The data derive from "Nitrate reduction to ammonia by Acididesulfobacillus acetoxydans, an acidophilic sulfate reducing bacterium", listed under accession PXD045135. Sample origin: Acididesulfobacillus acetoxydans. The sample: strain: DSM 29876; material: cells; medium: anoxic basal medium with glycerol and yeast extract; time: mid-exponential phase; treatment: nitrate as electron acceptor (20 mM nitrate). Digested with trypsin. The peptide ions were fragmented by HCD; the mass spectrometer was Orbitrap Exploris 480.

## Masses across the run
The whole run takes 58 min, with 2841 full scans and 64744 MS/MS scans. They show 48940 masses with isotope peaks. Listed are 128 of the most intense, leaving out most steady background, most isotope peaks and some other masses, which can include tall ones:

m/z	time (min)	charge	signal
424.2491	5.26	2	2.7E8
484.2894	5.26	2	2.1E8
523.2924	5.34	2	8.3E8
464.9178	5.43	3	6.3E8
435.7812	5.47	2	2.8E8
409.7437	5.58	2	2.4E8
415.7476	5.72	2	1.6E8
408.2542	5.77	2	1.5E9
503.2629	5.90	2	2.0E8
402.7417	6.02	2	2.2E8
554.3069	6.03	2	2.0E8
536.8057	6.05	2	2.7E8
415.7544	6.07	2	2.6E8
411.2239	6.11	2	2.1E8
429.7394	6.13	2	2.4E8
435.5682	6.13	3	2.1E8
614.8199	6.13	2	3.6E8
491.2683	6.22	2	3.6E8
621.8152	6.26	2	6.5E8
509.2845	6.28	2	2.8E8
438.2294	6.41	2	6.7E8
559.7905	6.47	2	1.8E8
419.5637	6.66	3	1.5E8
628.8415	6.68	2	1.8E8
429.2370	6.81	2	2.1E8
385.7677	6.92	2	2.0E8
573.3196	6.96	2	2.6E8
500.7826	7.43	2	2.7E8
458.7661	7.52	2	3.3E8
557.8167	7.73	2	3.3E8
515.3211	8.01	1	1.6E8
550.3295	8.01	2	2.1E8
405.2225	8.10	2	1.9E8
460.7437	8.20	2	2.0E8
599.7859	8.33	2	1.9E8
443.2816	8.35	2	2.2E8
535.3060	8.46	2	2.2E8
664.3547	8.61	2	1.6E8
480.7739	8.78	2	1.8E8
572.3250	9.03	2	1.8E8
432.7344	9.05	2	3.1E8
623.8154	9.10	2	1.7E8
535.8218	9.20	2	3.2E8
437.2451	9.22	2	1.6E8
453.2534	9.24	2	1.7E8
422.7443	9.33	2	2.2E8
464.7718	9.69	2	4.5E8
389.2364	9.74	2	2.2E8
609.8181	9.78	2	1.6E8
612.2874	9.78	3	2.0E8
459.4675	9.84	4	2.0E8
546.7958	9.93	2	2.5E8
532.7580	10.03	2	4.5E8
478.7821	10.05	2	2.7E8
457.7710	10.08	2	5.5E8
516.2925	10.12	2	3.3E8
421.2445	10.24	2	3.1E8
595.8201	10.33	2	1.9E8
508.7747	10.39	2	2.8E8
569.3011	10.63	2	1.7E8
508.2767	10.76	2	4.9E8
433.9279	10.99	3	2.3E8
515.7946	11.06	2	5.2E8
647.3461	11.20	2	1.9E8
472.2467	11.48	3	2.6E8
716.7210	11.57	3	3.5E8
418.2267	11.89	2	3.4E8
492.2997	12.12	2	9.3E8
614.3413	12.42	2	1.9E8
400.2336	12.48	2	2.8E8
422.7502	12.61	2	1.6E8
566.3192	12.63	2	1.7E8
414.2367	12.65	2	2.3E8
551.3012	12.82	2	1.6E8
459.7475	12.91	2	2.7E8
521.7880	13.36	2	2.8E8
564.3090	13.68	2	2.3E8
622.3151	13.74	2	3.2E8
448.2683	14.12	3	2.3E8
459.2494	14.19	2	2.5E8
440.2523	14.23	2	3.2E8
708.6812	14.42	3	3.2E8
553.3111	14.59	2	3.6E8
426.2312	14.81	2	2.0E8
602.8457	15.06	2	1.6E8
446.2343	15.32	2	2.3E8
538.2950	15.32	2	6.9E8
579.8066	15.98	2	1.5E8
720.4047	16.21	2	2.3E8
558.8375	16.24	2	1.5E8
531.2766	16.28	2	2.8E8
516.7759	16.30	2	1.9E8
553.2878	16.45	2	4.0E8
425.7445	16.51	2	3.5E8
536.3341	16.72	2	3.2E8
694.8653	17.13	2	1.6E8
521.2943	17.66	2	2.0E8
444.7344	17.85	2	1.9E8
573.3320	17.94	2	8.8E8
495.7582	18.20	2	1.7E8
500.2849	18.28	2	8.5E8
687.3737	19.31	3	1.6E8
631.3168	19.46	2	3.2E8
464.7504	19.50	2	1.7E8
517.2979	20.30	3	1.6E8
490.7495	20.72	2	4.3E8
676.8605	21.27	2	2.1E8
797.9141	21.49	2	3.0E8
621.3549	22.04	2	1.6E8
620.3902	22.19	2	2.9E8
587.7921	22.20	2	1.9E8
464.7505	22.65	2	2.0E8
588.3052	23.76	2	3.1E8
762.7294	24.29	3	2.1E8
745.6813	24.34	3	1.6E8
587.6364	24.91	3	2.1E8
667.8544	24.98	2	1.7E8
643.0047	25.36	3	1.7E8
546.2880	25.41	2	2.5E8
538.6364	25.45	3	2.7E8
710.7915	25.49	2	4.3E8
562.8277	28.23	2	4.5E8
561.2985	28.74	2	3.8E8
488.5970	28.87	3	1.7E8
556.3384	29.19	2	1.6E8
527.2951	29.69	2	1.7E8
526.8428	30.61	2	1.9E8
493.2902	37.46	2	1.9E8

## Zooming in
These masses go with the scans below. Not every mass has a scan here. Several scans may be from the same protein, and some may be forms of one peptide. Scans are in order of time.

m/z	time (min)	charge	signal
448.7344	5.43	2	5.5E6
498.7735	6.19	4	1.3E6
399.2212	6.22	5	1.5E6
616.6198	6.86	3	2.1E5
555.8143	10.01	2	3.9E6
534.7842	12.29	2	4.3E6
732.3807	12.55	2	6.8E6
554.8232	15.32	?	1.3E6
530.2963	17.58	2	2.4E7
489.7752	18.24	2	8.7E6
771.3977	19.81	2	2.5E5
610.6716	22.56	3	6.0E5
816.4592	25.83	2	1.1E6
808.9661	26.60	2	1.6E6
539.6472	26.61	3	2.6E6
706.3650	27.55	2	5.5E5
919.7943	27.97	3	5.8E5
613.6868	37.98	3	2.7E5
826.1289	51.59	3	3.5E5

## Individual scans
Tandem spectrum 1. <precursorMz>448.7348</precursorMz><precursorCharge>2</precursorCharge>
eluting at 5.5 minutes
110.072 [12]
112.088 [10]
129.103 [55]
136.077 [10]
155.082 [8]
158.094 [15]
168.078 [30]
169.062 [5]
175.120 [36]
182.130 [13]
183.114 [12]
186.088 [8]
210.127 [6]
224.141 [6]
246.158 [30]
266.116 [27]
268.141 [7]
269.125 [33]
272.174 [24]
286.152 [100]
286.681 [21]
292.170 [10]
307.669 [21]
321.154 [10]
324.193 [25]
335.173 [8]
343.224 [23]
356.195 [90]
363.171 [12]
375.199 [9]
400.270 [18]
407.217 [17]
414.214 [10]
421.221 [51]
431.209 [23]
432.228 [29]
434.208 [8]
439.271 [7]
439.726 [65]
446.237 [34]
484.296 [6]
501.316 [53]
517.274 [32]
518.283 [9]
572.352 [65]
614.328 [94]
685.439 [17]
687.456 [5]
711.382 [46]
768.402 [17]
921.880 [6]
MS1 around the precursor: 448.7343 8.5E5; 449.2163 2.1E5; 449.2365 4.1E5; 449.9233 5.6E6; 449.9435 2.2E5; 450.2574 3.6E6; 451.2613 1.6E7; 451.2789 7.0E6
Assigned peaks:
y1 +R	175.120
y2 +A	246.158
y3 +E	375.199
y4 +A	446.237
y5 +A	517.274
y6 +P	614.328
y6++	307.669
y7 +P	711.382
y7++	356.195
y8 +G	768.402
b2 +QG	186.088
b2-H2O	168.078
b2-NH3	169.062
b3-NH3	266.116
b4-NH3	363.171
b5-NH3	434.208
a2	158.094
p-H2O++	439.726
int GP	155.082
Imm-R-NH3	112.088
Candidate sequences:
1. QGPPAAEAR (prob. 0.99)

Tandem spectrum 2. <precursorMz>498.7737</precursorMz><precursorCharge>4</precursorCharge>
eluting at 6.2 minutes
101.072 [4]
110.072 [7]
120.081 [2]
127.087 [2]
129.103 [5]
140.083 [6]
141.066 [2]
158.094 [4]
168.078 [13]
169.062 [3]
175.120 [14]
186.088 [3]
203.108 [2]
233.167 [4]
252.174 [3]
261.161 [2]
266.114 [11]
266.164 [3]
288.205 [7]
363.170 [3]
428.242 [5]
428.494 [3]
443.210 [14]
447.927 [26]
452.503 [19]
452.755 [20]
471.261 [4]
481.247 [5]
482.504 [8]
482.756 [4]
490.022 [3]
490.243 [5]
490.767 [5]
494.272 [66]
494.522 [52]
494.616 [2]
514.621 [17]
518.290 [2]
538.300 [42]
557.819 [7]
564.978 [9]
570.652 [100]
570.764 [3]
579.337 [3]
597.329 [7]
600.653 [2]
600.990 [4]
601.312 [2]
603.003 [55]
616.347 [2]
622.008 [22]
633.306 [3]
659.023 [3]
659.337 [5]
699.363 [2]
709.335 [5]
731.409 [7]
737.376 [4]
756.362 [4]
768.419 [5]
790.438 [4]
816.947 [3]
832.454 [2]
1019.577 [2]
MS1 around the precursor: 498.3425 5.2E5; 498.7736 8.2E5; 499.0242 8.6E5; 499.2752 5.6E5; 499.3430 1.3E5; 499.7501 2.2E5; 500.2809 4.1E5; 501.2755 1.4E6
Assigned peaks:
y1 +R	175.120
y5	579.337
y7 +PN	790.438
y10++ +PAR	557.819
y12+++ +AR	447.927
y14+++ +AE	514.621
y15+++ +A	538.300
y16+++ +P	570.652
y16++++	428.242
y17+++ +P	603.003
y17++++	452.503
y18+++ +G	622.008
b2 +QG	186.088
b2-H2O	168.078
b2-NH3	169.062
b3-NH3	266.114
b4-NH3	363.170
b7-H2O	633.306
a1	101.072
a2	158.094
p-H2O++++	494.272
p-NH3++++	494.522
Imm-H	110.072
y16++++ 13C	428.494
y17++++ 13C	452.755
Candidate sequences:
1. QGPPAAEARPARPNPVAHR (prob. 0.95)

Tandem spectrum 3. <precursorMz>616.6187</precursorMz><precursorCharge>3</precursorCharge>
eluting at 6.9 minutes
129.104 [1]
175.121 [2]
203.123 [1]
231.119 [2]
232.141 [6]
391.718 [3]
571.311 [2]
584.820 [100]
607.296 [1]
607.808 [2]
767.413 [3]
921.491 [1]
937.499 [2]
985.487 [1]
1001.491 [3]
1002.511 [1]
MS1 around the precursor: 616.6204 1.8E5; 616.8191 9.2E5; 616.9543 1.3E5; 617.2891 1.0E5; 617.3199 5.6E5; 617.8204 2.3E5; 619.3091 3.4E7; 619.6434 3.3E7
Assigned peaks:
b10	985.487
Candidate sequences:
1. GRKEEVGDGGQETVDGGGT (prob. 0.60)
2. another sequence or form (prob. 0.40)

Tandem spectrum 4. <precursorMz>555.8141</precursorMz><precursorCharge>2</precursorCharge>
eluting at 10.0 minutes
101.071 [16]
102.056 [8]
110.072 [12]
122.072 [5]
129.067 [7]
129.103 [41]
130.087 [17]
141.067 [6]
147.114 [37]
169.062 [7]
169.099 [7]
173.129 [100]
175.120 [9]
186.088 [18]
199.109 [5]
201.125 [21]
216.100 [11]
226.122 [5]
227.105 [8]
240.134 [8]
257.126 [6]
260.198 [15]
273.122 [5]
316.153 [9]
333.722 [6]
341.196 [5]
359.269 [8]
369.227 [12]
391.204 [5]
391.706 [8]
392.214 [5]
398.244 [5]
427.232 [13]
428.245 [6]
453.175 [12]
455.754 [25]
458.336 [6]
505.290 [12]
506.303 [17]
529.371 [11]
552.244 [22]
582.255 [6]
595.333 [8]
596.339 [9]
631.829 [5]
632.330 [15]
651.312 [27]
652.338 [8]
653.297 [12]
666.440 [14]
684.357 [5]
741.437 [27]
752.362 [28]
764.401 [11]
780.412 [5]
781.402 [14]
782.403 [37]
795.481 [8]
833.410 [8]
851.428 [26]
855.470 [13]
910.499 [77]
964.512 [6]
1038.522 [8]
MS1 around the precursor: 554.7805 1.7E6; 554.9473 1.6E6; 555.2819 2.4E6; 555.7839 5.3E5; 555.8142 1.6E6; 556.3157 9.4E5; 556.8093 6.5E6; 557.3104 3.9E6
Assigned peaks:
y1 +K	147.114
y2 +I	260.198
y3 +V	359.269
y4 +V	458.336
y5 +A	529.371
y6 +H	666.440
y6++	333.722
y7 +E	795.481
y7++	398.244
y8 +D	910.499
y8++	455.754
y9++ +V	505.290
b2 +TV	201.125
b3 +D	316.153
b5 +EH	582.255
b6 +A	653.297
b7 +V	752.362
b8 +V	851.428
b9 +I	964.512
y1-H2O	129.103
y1-NH3	130.087
b8-H2O	833.410
a2	173.129
int DEHA	453.175
Imm-E	102.056
Imm-H	110.072
Candidate sequences:
1. TVDEHAVVIK (prob. 0.99)

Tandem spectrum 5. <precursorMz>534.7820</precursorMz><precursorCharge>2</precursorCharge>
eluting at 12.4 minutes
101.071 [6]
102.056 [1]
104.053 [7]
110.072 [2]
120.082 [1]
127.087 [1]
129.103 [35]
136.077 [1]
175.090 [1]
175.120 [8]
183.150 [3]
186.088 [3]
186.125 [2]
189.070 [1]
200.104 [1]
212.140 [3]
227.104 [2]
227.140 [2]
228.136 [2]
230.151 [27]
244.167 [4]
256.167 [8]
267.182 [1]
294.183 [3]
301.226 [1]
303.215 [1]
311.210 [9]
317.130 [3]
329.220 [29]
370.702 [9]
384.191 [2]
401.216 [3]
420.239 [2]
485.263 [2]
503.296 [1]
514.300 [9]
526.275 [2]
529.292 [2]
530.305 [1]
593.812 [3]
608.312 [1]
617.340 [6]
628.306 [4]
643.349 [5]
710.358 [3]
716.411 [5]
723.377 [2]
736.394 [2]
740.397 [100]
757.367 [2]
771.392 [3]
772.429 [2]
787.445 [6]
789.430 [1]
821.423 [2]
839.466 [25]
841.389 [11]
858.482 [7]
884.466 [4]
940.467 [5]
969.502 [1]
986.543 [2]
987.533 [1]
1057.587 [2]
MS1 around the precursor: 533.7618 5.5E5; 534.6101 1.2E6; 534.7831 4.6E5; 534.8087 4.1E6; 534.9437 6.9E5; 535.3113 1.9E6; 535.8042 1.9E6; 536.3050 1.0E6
Assigned peaks:
y1 +R	175.120
y6	710.358
y7 +M	841.389
y8 +V	940.467
p-NH3++	526.275
Imm-M	104.053
Imm-Y	136.077
Candidate sequences:
1. KVMSLYGDR (prob. 0.90)
Probable second peptide in the scan: MGQVEAQAAVNAEKR/3 at m/z 534.61, with b2 189.070, y2 303.215, b3 317.130, y4 503.296, y5 617.340, y7 787.445, y8 858.482, y9 986.543

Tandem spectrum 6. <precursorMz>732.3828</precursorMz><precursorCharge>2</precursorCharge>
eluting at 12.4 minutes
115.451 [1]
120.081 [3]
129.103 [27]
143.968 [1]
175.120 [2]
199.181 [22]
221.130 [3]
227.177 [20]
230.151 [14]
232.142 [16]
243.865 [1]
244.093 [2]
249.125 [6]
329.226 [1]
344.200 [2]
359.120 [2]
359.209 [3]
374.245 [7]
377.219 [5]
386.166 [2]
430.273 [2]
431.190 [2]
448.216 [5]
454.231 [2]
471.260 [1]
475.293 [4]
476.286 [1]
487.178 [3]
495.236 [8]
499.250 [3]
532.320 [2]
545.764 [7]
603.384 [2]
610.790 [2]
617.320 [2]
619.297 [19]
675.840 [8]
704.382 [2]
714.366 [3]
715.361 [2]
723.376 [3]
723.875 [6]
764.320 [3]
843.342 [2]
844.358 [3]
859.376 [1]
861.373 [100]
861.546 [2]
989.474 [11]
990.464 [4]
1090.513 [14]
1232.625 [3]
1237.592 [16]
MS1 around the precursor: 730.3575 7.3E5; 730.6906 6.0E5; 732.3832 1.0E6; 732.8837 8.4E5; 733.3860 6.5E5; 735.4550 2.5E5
Assigned peaks:
y1 +R	175.120
y2 +G	232.142
y4 +TD	448.216
y7 +NSD	764.320
y8 +P	861.373
y8++	431.190
y9 +K	989.474
y9++	495.236
y10 +T	1090.513
y10++	545.764
y11 +F	1237.592
y11++	619.297
y12++ +I	675.840
b2 +II	227.177
b3 +F	374.245
b4 +T	475.293
b5 +K	603.384
b11	1232.625
y11-NH3++	610.790
a2	199.181
p-H2O++	723.376
p-NH3++	723.875
int FT-CO	221.130
int TK	230.151
int FT	249.125
int FTK-H2O	359.209
int FTK	377.219
Imm-F	120.081
Candidate sequences:
1. IIFTKPNSDTDGR (prob. 0.99)

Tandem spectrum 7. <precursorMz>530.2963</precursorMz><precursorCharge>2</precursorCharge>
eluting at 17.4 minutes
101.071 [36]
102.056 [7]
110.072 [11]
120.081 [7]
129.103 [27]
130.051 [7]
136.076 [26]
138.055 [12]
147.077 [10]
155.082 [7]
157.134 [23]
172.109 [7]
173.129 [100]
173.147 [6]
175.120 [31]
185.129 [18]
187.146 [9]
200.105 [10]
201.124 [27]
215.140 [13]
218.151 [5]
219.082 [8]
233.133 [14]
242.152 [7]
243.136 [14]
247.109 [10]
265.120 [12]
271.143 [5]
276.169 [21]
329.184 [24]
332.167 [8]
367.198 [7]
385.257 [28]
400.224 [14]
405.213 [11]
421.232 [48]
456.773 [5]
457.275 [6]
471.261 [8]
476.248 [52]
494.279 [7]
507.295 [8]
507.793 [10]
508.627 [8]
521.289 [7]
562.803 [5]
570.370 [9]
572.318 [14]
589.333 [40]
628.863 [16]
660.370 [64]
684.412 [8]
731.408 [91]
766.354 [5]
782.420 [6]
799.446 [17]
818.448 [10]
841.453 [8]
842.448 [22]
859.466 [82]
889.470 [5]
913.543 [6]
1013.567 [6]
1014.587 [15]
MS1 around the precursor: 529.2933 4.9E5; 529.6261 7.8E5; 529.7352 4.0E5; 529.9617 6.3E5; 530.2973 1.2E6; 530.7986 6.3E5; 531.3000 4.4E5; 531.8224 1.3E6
Assigned peaks:
y1 +R	175.120
y2 +T	276.169
y3 +E	405.213
y4 +A	476.248
y5 +L	589.333
y6 +A	660.370
y7 +A	731.408
y8 +Q	859.466
b2 +SI	201.124
b3 +Q	329.184
b4 +A	400.224
b5 +A	471.261
y8-H2O	841.453
y8-NH3	842.448
y8-H2O++	421.232
a2	173.129
p-H2O++	521.289
int AL-CO	157.134
int QA-CO	172.109
int AL	185.129
int QA	200.105
int IQ	242.152
int QAA	271.143
Imm-Q	101.071
Imm-E	102.056
Candidate sequences:
1. SIQAALAETR (prob. 0.99)

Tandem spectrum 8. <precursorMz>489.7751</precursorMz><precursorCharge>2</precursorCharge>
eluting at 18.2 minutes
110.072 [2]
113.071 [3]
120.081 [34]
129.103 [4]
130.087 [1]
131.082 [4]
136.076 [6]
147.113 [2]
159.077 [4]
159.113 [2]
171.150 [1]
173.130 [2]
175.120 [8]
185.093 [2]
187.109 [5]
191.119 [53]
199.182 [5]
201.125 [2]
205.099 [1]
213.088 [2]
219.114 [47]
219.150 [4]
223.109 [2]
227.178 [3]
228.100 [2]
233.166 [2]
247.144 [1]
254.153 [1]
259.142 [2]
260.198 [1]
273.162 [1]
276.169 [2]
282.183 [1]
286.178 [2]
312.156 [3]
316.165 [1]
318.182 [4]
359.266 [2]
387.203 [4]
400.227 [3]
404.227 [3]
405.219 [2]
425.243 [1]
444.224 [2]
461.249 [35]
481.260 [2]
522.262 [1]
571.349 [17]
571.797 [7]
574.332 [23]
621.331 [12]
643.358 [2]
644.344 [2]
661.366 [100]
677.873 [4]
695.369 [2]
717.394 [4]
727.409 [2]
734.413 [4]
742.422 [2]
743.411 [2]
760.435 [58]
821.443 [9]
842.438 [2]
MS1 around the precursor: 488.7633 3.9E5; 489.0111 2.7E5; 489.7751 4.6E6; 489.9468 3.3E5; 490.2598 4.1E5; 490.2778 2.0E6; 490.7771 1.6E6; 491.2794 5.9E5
Assigned peaks:
y1 +R	175.120
y2 +T	276.169
y3 +Q	404.227
y4 +G	461.249
y5 +L	574.332
y6 +S	661.366
y7 +V	760.435
b2 +AF	219.114
b3 +V	318.182
b4 +S	405.219
y2-NH3	259.142
y4-NH3	444.224
y6-H2O	643.358
y6-NH3	644.344
y7-H2O	742.422
y7-NH3	743.411
b4-H2O	387.203
a2	191.119
p-NH3++	481.260
int VS-CO	159.113
int SL-CO	173.130
int VS	187.109
int SL	201.125
int FV-CO	219.150
int FV	247.144
Imm-F	120.081
Candidate sequences:
1. AFVSLGQTR (prob. 0.99)

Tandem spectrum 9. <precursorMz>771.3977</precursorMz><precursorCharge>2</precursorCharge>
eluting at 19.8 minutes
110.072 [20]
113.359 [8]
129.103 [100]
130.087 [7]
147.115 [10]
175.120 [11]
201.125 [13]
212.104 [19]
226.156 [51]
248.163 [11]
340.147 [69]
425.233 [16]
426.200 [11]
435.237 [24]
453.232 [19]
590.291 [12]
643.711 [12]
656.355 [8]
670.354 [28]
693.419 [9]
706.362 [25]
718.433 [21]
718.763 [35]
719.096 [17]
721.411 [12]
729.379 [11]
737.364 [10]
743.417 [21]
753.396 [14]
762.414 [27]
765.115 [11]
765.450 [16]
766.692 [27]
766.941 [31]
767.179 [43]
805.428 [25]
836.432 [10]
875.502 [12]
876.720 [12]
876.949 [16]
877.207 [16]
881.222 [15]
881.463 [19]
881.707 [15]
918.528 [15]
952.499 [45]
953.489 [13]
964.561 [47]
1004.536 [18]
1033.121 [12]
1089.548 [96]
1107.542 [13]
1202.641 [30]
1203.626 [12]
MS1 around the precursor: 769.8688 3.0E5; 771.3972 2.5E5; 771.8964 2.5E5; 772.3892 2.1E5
Assigned peaks:
y1 +R	175.120
y3 +PY	435.237
y6 +AAE	706.362
y7 +V	805.428
y8 +F	952.499
y9 +H	1089.548
y10 +L	1202.641
y11++ +H	670.354
b3 +MAH	340.147
b4 +L	453.232
b5 +H	590.291
b6 +F	737.364
b7 +V	836.432
b10 +AAE	1107.542
a4	425.233
Imm-H	110.072
Candidate sequences:
1. MAHLHFVAAEPYR (prob. 0.99)

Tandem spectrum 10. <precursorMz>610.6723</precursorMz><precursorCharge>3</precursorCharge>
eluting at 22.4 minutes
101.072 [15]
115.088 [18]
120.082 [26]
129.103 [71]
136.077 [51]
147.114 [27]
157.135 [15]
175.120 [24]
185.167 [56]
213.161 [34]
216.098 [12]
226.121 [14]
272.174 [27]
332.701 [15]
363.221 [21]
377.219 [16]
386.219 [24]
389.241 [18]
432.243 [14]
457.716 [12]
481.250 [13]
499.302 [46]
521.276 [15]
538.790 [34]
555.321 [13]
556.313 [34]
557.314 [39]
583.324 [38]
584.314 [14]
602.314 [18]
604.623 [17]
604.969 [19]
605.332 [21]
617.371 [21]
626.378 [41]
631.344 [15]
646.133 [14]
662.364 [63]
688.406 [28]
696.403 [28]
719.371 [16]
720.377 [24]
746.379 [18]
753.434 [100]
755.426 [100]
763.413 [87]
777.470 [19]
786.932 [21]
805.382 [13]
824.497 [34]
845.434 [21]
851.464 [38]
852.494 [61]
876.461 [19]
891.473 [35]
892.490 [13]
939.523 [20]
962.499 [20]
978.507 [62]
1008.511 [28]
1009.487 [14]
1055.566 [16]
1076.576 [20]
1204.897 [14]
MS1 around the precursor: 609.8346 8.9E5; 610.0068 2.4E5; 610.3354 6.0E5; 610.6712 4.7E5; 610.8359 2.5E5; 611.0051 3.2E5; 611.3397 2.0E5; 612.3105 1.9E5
Assigned peaks:
y1 +R	175.120
y2 +P	272.174
y3 +N	386.219
y4 +L	499.302
y5 +Y	662.364
y6 +T	763.413
y7 +Q	891.473
y8 +S	978.507
y14++	786.932
b5	583.324
b6 +L	696.403
b7 +G	753.434
b7++	377.219
b8 +V	852.494
b9 +S	939.523
y6-NH3	746.379
y8-NH3++	481.250
Imm-Q	101.072
Imm-Y	136.077
Candidate sequences:
1. TREPVLGVSQTYLNPR (prob. 0.99)

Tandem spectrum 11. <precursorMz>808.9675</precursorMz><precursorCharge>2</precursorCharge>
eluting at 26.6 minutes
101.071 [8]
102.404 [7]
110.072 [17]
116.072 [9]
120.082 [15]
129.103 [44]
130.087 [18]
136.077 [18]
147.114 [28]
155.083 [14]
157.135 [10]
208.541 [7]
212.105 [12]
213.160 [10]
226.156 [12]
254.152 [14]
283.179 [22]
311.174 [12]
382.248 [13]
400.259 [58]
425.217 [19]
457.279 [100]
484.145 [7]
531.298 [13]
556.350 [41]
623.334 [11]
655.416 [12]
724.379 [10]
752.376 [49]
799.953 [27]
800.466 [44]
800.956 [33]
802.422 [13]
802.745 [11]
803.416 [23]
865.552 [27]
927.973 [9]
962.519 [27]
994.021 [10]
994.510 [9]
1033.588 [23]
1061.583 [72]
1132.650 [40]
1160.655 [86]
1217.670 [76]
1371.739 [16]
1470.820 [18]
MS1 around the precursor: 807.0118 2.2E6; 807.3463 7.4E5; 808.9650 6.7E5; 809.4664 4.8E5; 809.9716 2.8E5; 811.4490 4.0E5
Assigned peaks:
y1 +K	147.114
y4 +PGV	400.259
y5 +G	457.279
y6 +V	556.350
y7 +V	655.416
y9 +PL	865.552
b5	623.334
b6 +E	752.376
b7++ +P	425.217
b8 +L	962.519
b9 +V	1061.583
b9++	531.298
b10 +V	1160.655
b11 +G	1217.670
b13 +PG	1371.739
b14 +V	1470.820
y1-H2O	129.103
y1-NH3	130.087
y4-H2O	382.248
a6	724.379
a9	1033.588
p-H2O++	799.953
p-NH3++	800.466
int GP	155.083
int GPG	212.105
int LV	213.160
int VGP	254.152
int VGPG	311.174
Imm-F	120.082
Imm-Y	136.077
Candidate sequences:
1. RYFGVEPLVVGPGVK (prob. 0.99)

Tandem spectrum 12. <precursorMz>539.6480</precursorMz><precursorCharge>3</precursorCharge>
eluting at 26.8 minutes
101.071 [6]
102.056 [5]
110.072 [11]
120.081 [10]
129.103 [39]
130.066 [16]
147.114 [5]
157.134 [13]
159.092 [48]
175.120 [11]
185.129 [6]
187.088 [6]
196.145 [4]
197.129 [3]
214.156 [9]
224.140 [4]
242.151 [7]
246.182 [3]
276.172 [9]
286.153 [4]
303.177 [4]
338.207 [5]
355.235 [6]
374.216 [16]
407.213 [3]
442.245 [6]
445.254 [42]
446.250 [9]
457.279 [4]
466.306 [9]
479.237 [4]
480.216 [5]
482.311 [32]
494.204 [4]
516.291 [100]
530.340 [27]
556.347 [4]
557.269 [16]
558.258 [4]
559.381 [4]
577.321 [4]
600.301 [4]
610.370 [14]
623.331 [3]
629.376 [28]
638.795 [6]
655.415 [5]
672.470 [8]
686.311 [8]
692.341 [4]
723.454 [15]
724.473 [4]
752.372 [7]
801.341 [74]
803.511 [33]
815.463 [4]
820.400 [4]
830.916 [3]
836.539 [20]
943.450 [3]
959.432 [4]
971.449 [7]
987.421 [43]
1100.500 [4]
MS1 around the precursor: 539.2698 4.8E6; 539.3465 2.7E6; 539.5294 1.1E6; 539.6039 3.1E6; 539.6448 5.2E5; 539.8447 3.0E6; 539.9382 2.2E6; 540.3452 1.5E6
Same neutral mass as scan 11, in a different charge state and at about the same time. Recurring here: that scan's b5, b6, y1, y5, y6 and y7.
Assigned peaks:
y1 +K	147.114
y2 +V	246.182
y5 +GPG	457.279
y6 +V	556.347
y7 +V	655.415
b5	623.331
b6 +E	752.372
y1-H2O	129.103
Imm-E	102.056
Imm-F	120.081
Candidate sequences:
1. RYFGVEPLVVGPGVK (prob. 0.90)
Probable second peptide in the scan: RDGLDEDWLAAAQR/3 at m/z 539.27, with y1 175.120, y2 303.177, y3 374.216, b4 442.245, y4 445.254, y5 516.291, b5 557.269, y6 629.376, b6 686.311, b7 801.341, b8 987.421, b9 1100.500

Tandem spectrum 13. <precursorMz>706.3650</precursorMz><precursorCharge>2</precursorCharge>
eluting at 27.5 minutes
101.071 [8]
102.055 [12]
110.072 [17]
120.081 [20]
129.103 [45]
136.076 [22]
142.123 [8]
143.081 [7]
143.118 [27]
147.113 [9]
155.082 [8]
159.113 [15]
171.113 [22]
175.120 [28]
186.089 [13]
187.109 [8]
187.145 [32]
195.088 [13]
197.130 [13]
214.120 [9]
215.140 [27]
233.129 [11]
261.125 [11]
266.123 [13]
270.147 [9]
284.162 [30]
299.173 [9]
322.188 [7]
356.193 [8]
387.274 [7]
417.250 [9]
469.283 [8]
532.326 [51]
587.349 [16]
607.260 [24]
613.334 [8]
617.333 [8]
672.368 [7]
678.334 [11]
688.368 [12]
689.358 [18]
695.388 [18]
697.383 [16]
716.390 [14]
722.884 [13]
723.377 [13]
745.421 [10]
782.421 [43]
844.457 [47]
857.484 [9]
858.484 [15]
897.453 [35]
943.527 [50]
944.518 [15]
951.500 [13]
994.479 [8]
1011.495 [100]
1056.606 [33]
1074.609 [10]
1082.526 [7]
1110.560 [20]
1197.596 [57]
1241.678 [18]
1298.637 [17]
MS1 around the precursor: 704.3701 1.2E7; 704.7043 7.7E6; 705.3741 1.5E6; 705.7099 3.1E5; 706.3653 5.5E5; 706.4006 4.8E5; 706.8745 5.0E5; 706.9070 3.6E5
Assigned peaks:
y1 +R	175.120
y2 +F	322.188
y4 +PL	532.326
y5 +Y	695.388
y6 +S	782.421
y7 +D	897.453
y8 +N	1011.495
y9 +V	1110.560
y10 +S	1197.596
y11 +T	1298.637
b2 +IT	215.140
y8-NH3	994.479
b2-H2O	197.130
b3-H2O	284.162
a2	187.145
int SV-CO	159.113
int SV	187.109
int VN	214.120
int YP-CO	233.129
int YP	261.125
Imm-F	120.081
Imm-Y	136.076
Candidate sequences:
1. ITSVNDSYPLFR (prob. 0.99)
Probable second peptide in the scan: AVGQLVQEGLLER/2 at m/z 706.41, with b2 171.113, b4 356.193, y3 417.250, y5 587.349, y7 844.457, y8 943.527, y9 1056.606

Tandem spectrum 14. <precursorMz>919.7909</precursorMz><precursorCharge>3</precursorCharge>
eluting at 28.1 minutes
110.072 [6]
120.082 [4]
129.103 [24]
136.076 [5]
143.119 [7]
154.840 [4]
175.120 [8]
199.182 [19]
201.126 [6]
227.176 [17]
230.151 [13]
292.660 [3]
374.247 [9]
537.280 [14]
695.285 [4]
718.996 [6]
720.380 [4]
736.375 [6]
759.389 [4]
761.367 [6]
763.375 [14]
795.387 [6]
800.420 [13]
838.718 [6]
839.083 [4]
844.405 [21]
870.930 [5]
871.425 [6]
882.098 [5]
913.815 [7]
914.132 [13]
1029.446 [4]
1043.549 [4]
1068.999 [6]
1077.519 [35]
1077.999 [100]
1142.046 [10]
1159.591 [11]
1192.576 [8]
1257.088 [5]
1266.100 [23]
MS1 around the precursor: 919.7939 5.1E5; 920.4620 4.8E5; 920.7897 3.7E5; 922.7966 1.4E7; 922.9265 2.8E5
Against scan 6, this peptide measures about 1293.60 Da heavier. The peaks in common include scan 6's b2, b3 and y1. Shifted by that mass, divided by the ion's charge: that scan's y8++ to 1077.999 (y20++ here), y9++ to 1142.046 (y21++ here), y10++ to 1192.576 (y22++ here), y11++ to 1266.100 (y23++ here).
Assigned peaks:
y1 +R	175.120
y5	537.280
y14++	763.375
y16++ +TD	871.425
y19++ +NSD	1029.446
y20++ +P	1077.999
y21++ +K	1142.046
y22++ +T	1192.576
y23++ +F	1266.100
y23+++	844.405
y24+++ +I	882.098
b2 +II	227.176
b3 +F	374.247
y20-H2O++	1068.999
y23-H2O++	1257.088
a2	199.182
p-NH3+++	914.132
int TK	230.151
Imm-F	120.082
Imm-Y	136.076
Candidate sequences:
1. IIFTKPNSDTDGRVIGQ(deam)MMDGYAAR (prob. 0.75)
2. another sequence or form (prob. 0.25)

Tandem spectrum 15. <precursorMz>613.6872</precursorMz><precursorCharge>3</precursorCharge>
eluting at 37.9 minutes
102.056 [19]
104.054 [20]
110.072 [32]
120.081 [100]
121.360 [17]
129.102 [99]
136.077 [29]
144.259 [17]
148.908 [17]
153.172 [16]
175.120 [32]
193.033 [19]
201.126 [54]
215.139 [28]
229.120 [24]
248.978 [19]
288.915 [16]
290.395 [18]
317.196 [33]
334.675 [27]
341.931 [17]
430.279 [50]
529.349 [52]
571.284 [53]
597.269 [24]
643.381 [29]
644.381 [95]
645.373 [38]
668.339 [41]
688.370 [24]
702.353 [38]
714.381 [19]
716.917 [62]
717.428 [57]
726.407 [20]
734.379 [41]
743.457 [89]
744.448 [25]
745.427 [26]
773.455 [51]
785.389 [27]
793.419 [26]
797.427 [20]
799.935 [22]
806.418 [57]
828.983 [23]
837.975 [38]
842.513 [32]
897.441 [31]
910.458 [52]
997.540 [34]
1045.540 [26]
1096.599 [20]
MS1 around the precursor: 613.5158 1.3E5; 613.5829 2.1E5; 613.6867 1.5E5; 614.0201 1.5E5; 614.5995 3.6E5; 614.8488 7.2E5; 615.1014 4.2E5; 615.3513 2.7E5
Assigned peaks:
y1 +R	175.120
y3 +AA	317.196
y4 +I	430.279
y5 +V	529.349
y6 +D	644.381
y8 +VV	842.513
b7	726.407
b10 +AEA	997.540
b11 +V	1096.599
Imm-E	102.056
Candidate sequences:
1. GKLDLAQAEAVVDVIAAR (prob. 0.90)

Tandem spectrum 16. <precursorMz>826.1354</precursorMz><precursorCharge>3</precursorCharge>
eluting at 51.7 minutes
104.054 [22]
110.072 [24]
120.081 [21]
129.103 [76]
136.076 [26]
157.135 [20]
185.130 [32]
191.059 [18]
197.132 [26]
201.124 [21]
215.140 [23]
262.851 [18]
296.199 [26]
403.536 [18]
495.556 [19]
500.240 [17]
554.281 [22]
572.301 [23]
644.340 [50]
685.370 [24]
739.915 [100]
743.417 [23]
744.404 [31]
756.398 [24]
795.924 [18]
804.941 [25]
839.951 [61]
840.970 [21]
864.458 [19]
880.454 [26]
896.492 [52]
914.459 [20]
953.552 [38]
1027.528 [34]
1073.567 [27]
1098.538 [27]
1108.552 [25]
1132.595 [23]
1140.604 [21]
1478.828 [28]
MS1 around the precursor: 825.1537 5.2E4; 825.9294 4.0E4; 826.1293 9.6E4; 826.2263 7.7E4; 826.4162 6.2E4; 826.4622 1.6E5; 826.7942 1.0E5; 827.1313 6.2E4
Assigned peaks:
y6	644.340
y7 +V	743.417
y8 +H	880.454
y9 +F	1027.528
y10 +I	1140.604
y13 +PLQ	1478.828
y13++	739.915
y15++ +AE	839.951
y16++ +I	896.492
b2 +LT	215.140
b5 +VEE	572.301
b6 +I	685.370
y14-NH3++	795.924
y19-NH3++	1073.567
b2-H2O	197.132
b3-H2O	296.199
b5-H2O	554.281
int IA-CO	157.135
int IA	185.130
int TV	201.124
Imm-H	110.072
Imm-F	120.081
Candidate sequences:
1. LTVEEIIAEPLQIFHVGSPVER (prob. 0.90)

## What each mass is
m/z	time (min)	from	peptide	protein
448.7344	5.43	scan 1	QGPPAAEAR	Exo-alpha-sialidase (A0A8S0Y4R9)
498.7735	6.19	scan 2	QGPPAAEARPARPNPVAHR	Exo-alpha-sialidase (A0A8S0Y4R9)
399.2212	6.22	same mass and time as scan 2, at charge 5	QGPPAAEARPARPNPVAHR	Exo-alpha-sialidase (A0A8S0Y4R9)
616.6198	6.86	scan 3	GRKEEVGDGGQETVDGGGT (uncertain)	ABC transporter (A0A8S0W2V7), if the peptide is right
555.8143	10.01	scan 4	TVDEHAVVIK	coaX
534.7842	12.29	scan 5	KVMSLYGDR	mnmE
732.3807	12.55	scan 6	IIFTKPNSDTDGR	Exo-alpha-sialidase (A0A8S0Y4R9)
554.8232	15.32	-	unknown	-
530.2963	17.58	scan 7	SIQAALAETR	Arginine utilization regulatory protein RocR (A0A8S0WWD0)
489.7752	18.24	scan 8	AFVSLGQTR	Exo-alpha-sialidase (A0A8S0Y4R9)
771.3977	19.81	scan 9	MAHLHFVAAEPYR	Exo-alpha-sialidase (A0A8S0Y4R9)
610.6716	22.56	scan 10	TREPVLGVSQTYLNPR	Arginine utilization regulatory protein RocR (A0A8S0WWD0)
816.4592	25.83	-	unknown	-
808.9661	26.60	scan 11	RYFGVEPLVVGPGVK	coaX
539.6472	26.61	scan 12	RYFGVEPLVVGPGVK	coaX
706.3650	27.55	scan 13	ITSVNDSYPLFR	Arginine utilization regulatory protein RocR (A0A8S0WWD0)
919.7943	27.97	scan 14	IIFTKPNSDTDGRVIGQ(deam)MMDGYAAR (uncertain)	Exo-alpha-sialidase (A0A8S0Y4R9), if the peptide is right
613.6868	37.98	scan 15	GKLDLAQAEAVVDVIAAR	mnmE
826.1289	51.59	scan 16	LTVEEIIAEPLQIFHVGSPVER	ABC transporter (A0A8S0W2V7)

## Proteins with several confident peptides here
- Scans 1, 2, 6, 8 and 9: 5 peptides of Exo-alpha-sialidase (DEACI_2063, A0A8S0Y4R9). These scans cover residues 149-161, 242-254, 273-281 and 412-430 of its 463 residues. Scan 14 may belong here too.
- Scans 4, 11 and 12: 2 peptides of Type III pantothenate kinase (coaX, A0A8S0WLA8). These scans cover residues 35-44 and 79-93 of its 260 residues.
- Scans 5 and 15: 2 peptides of tRNA modification GTPase MnmE (mnmE, A0A8S0XUX2). These scans cover residues 124-141 and 320-328 of its 478 residues.
- Scans 7, 10 and 13: 3 peptides of Arginine utilization regulatory protein RocR (DEACI_0843, A0A8S0WWD0). These scans cover residues 85-100, 104-115 and 499-508 of its 536 residues.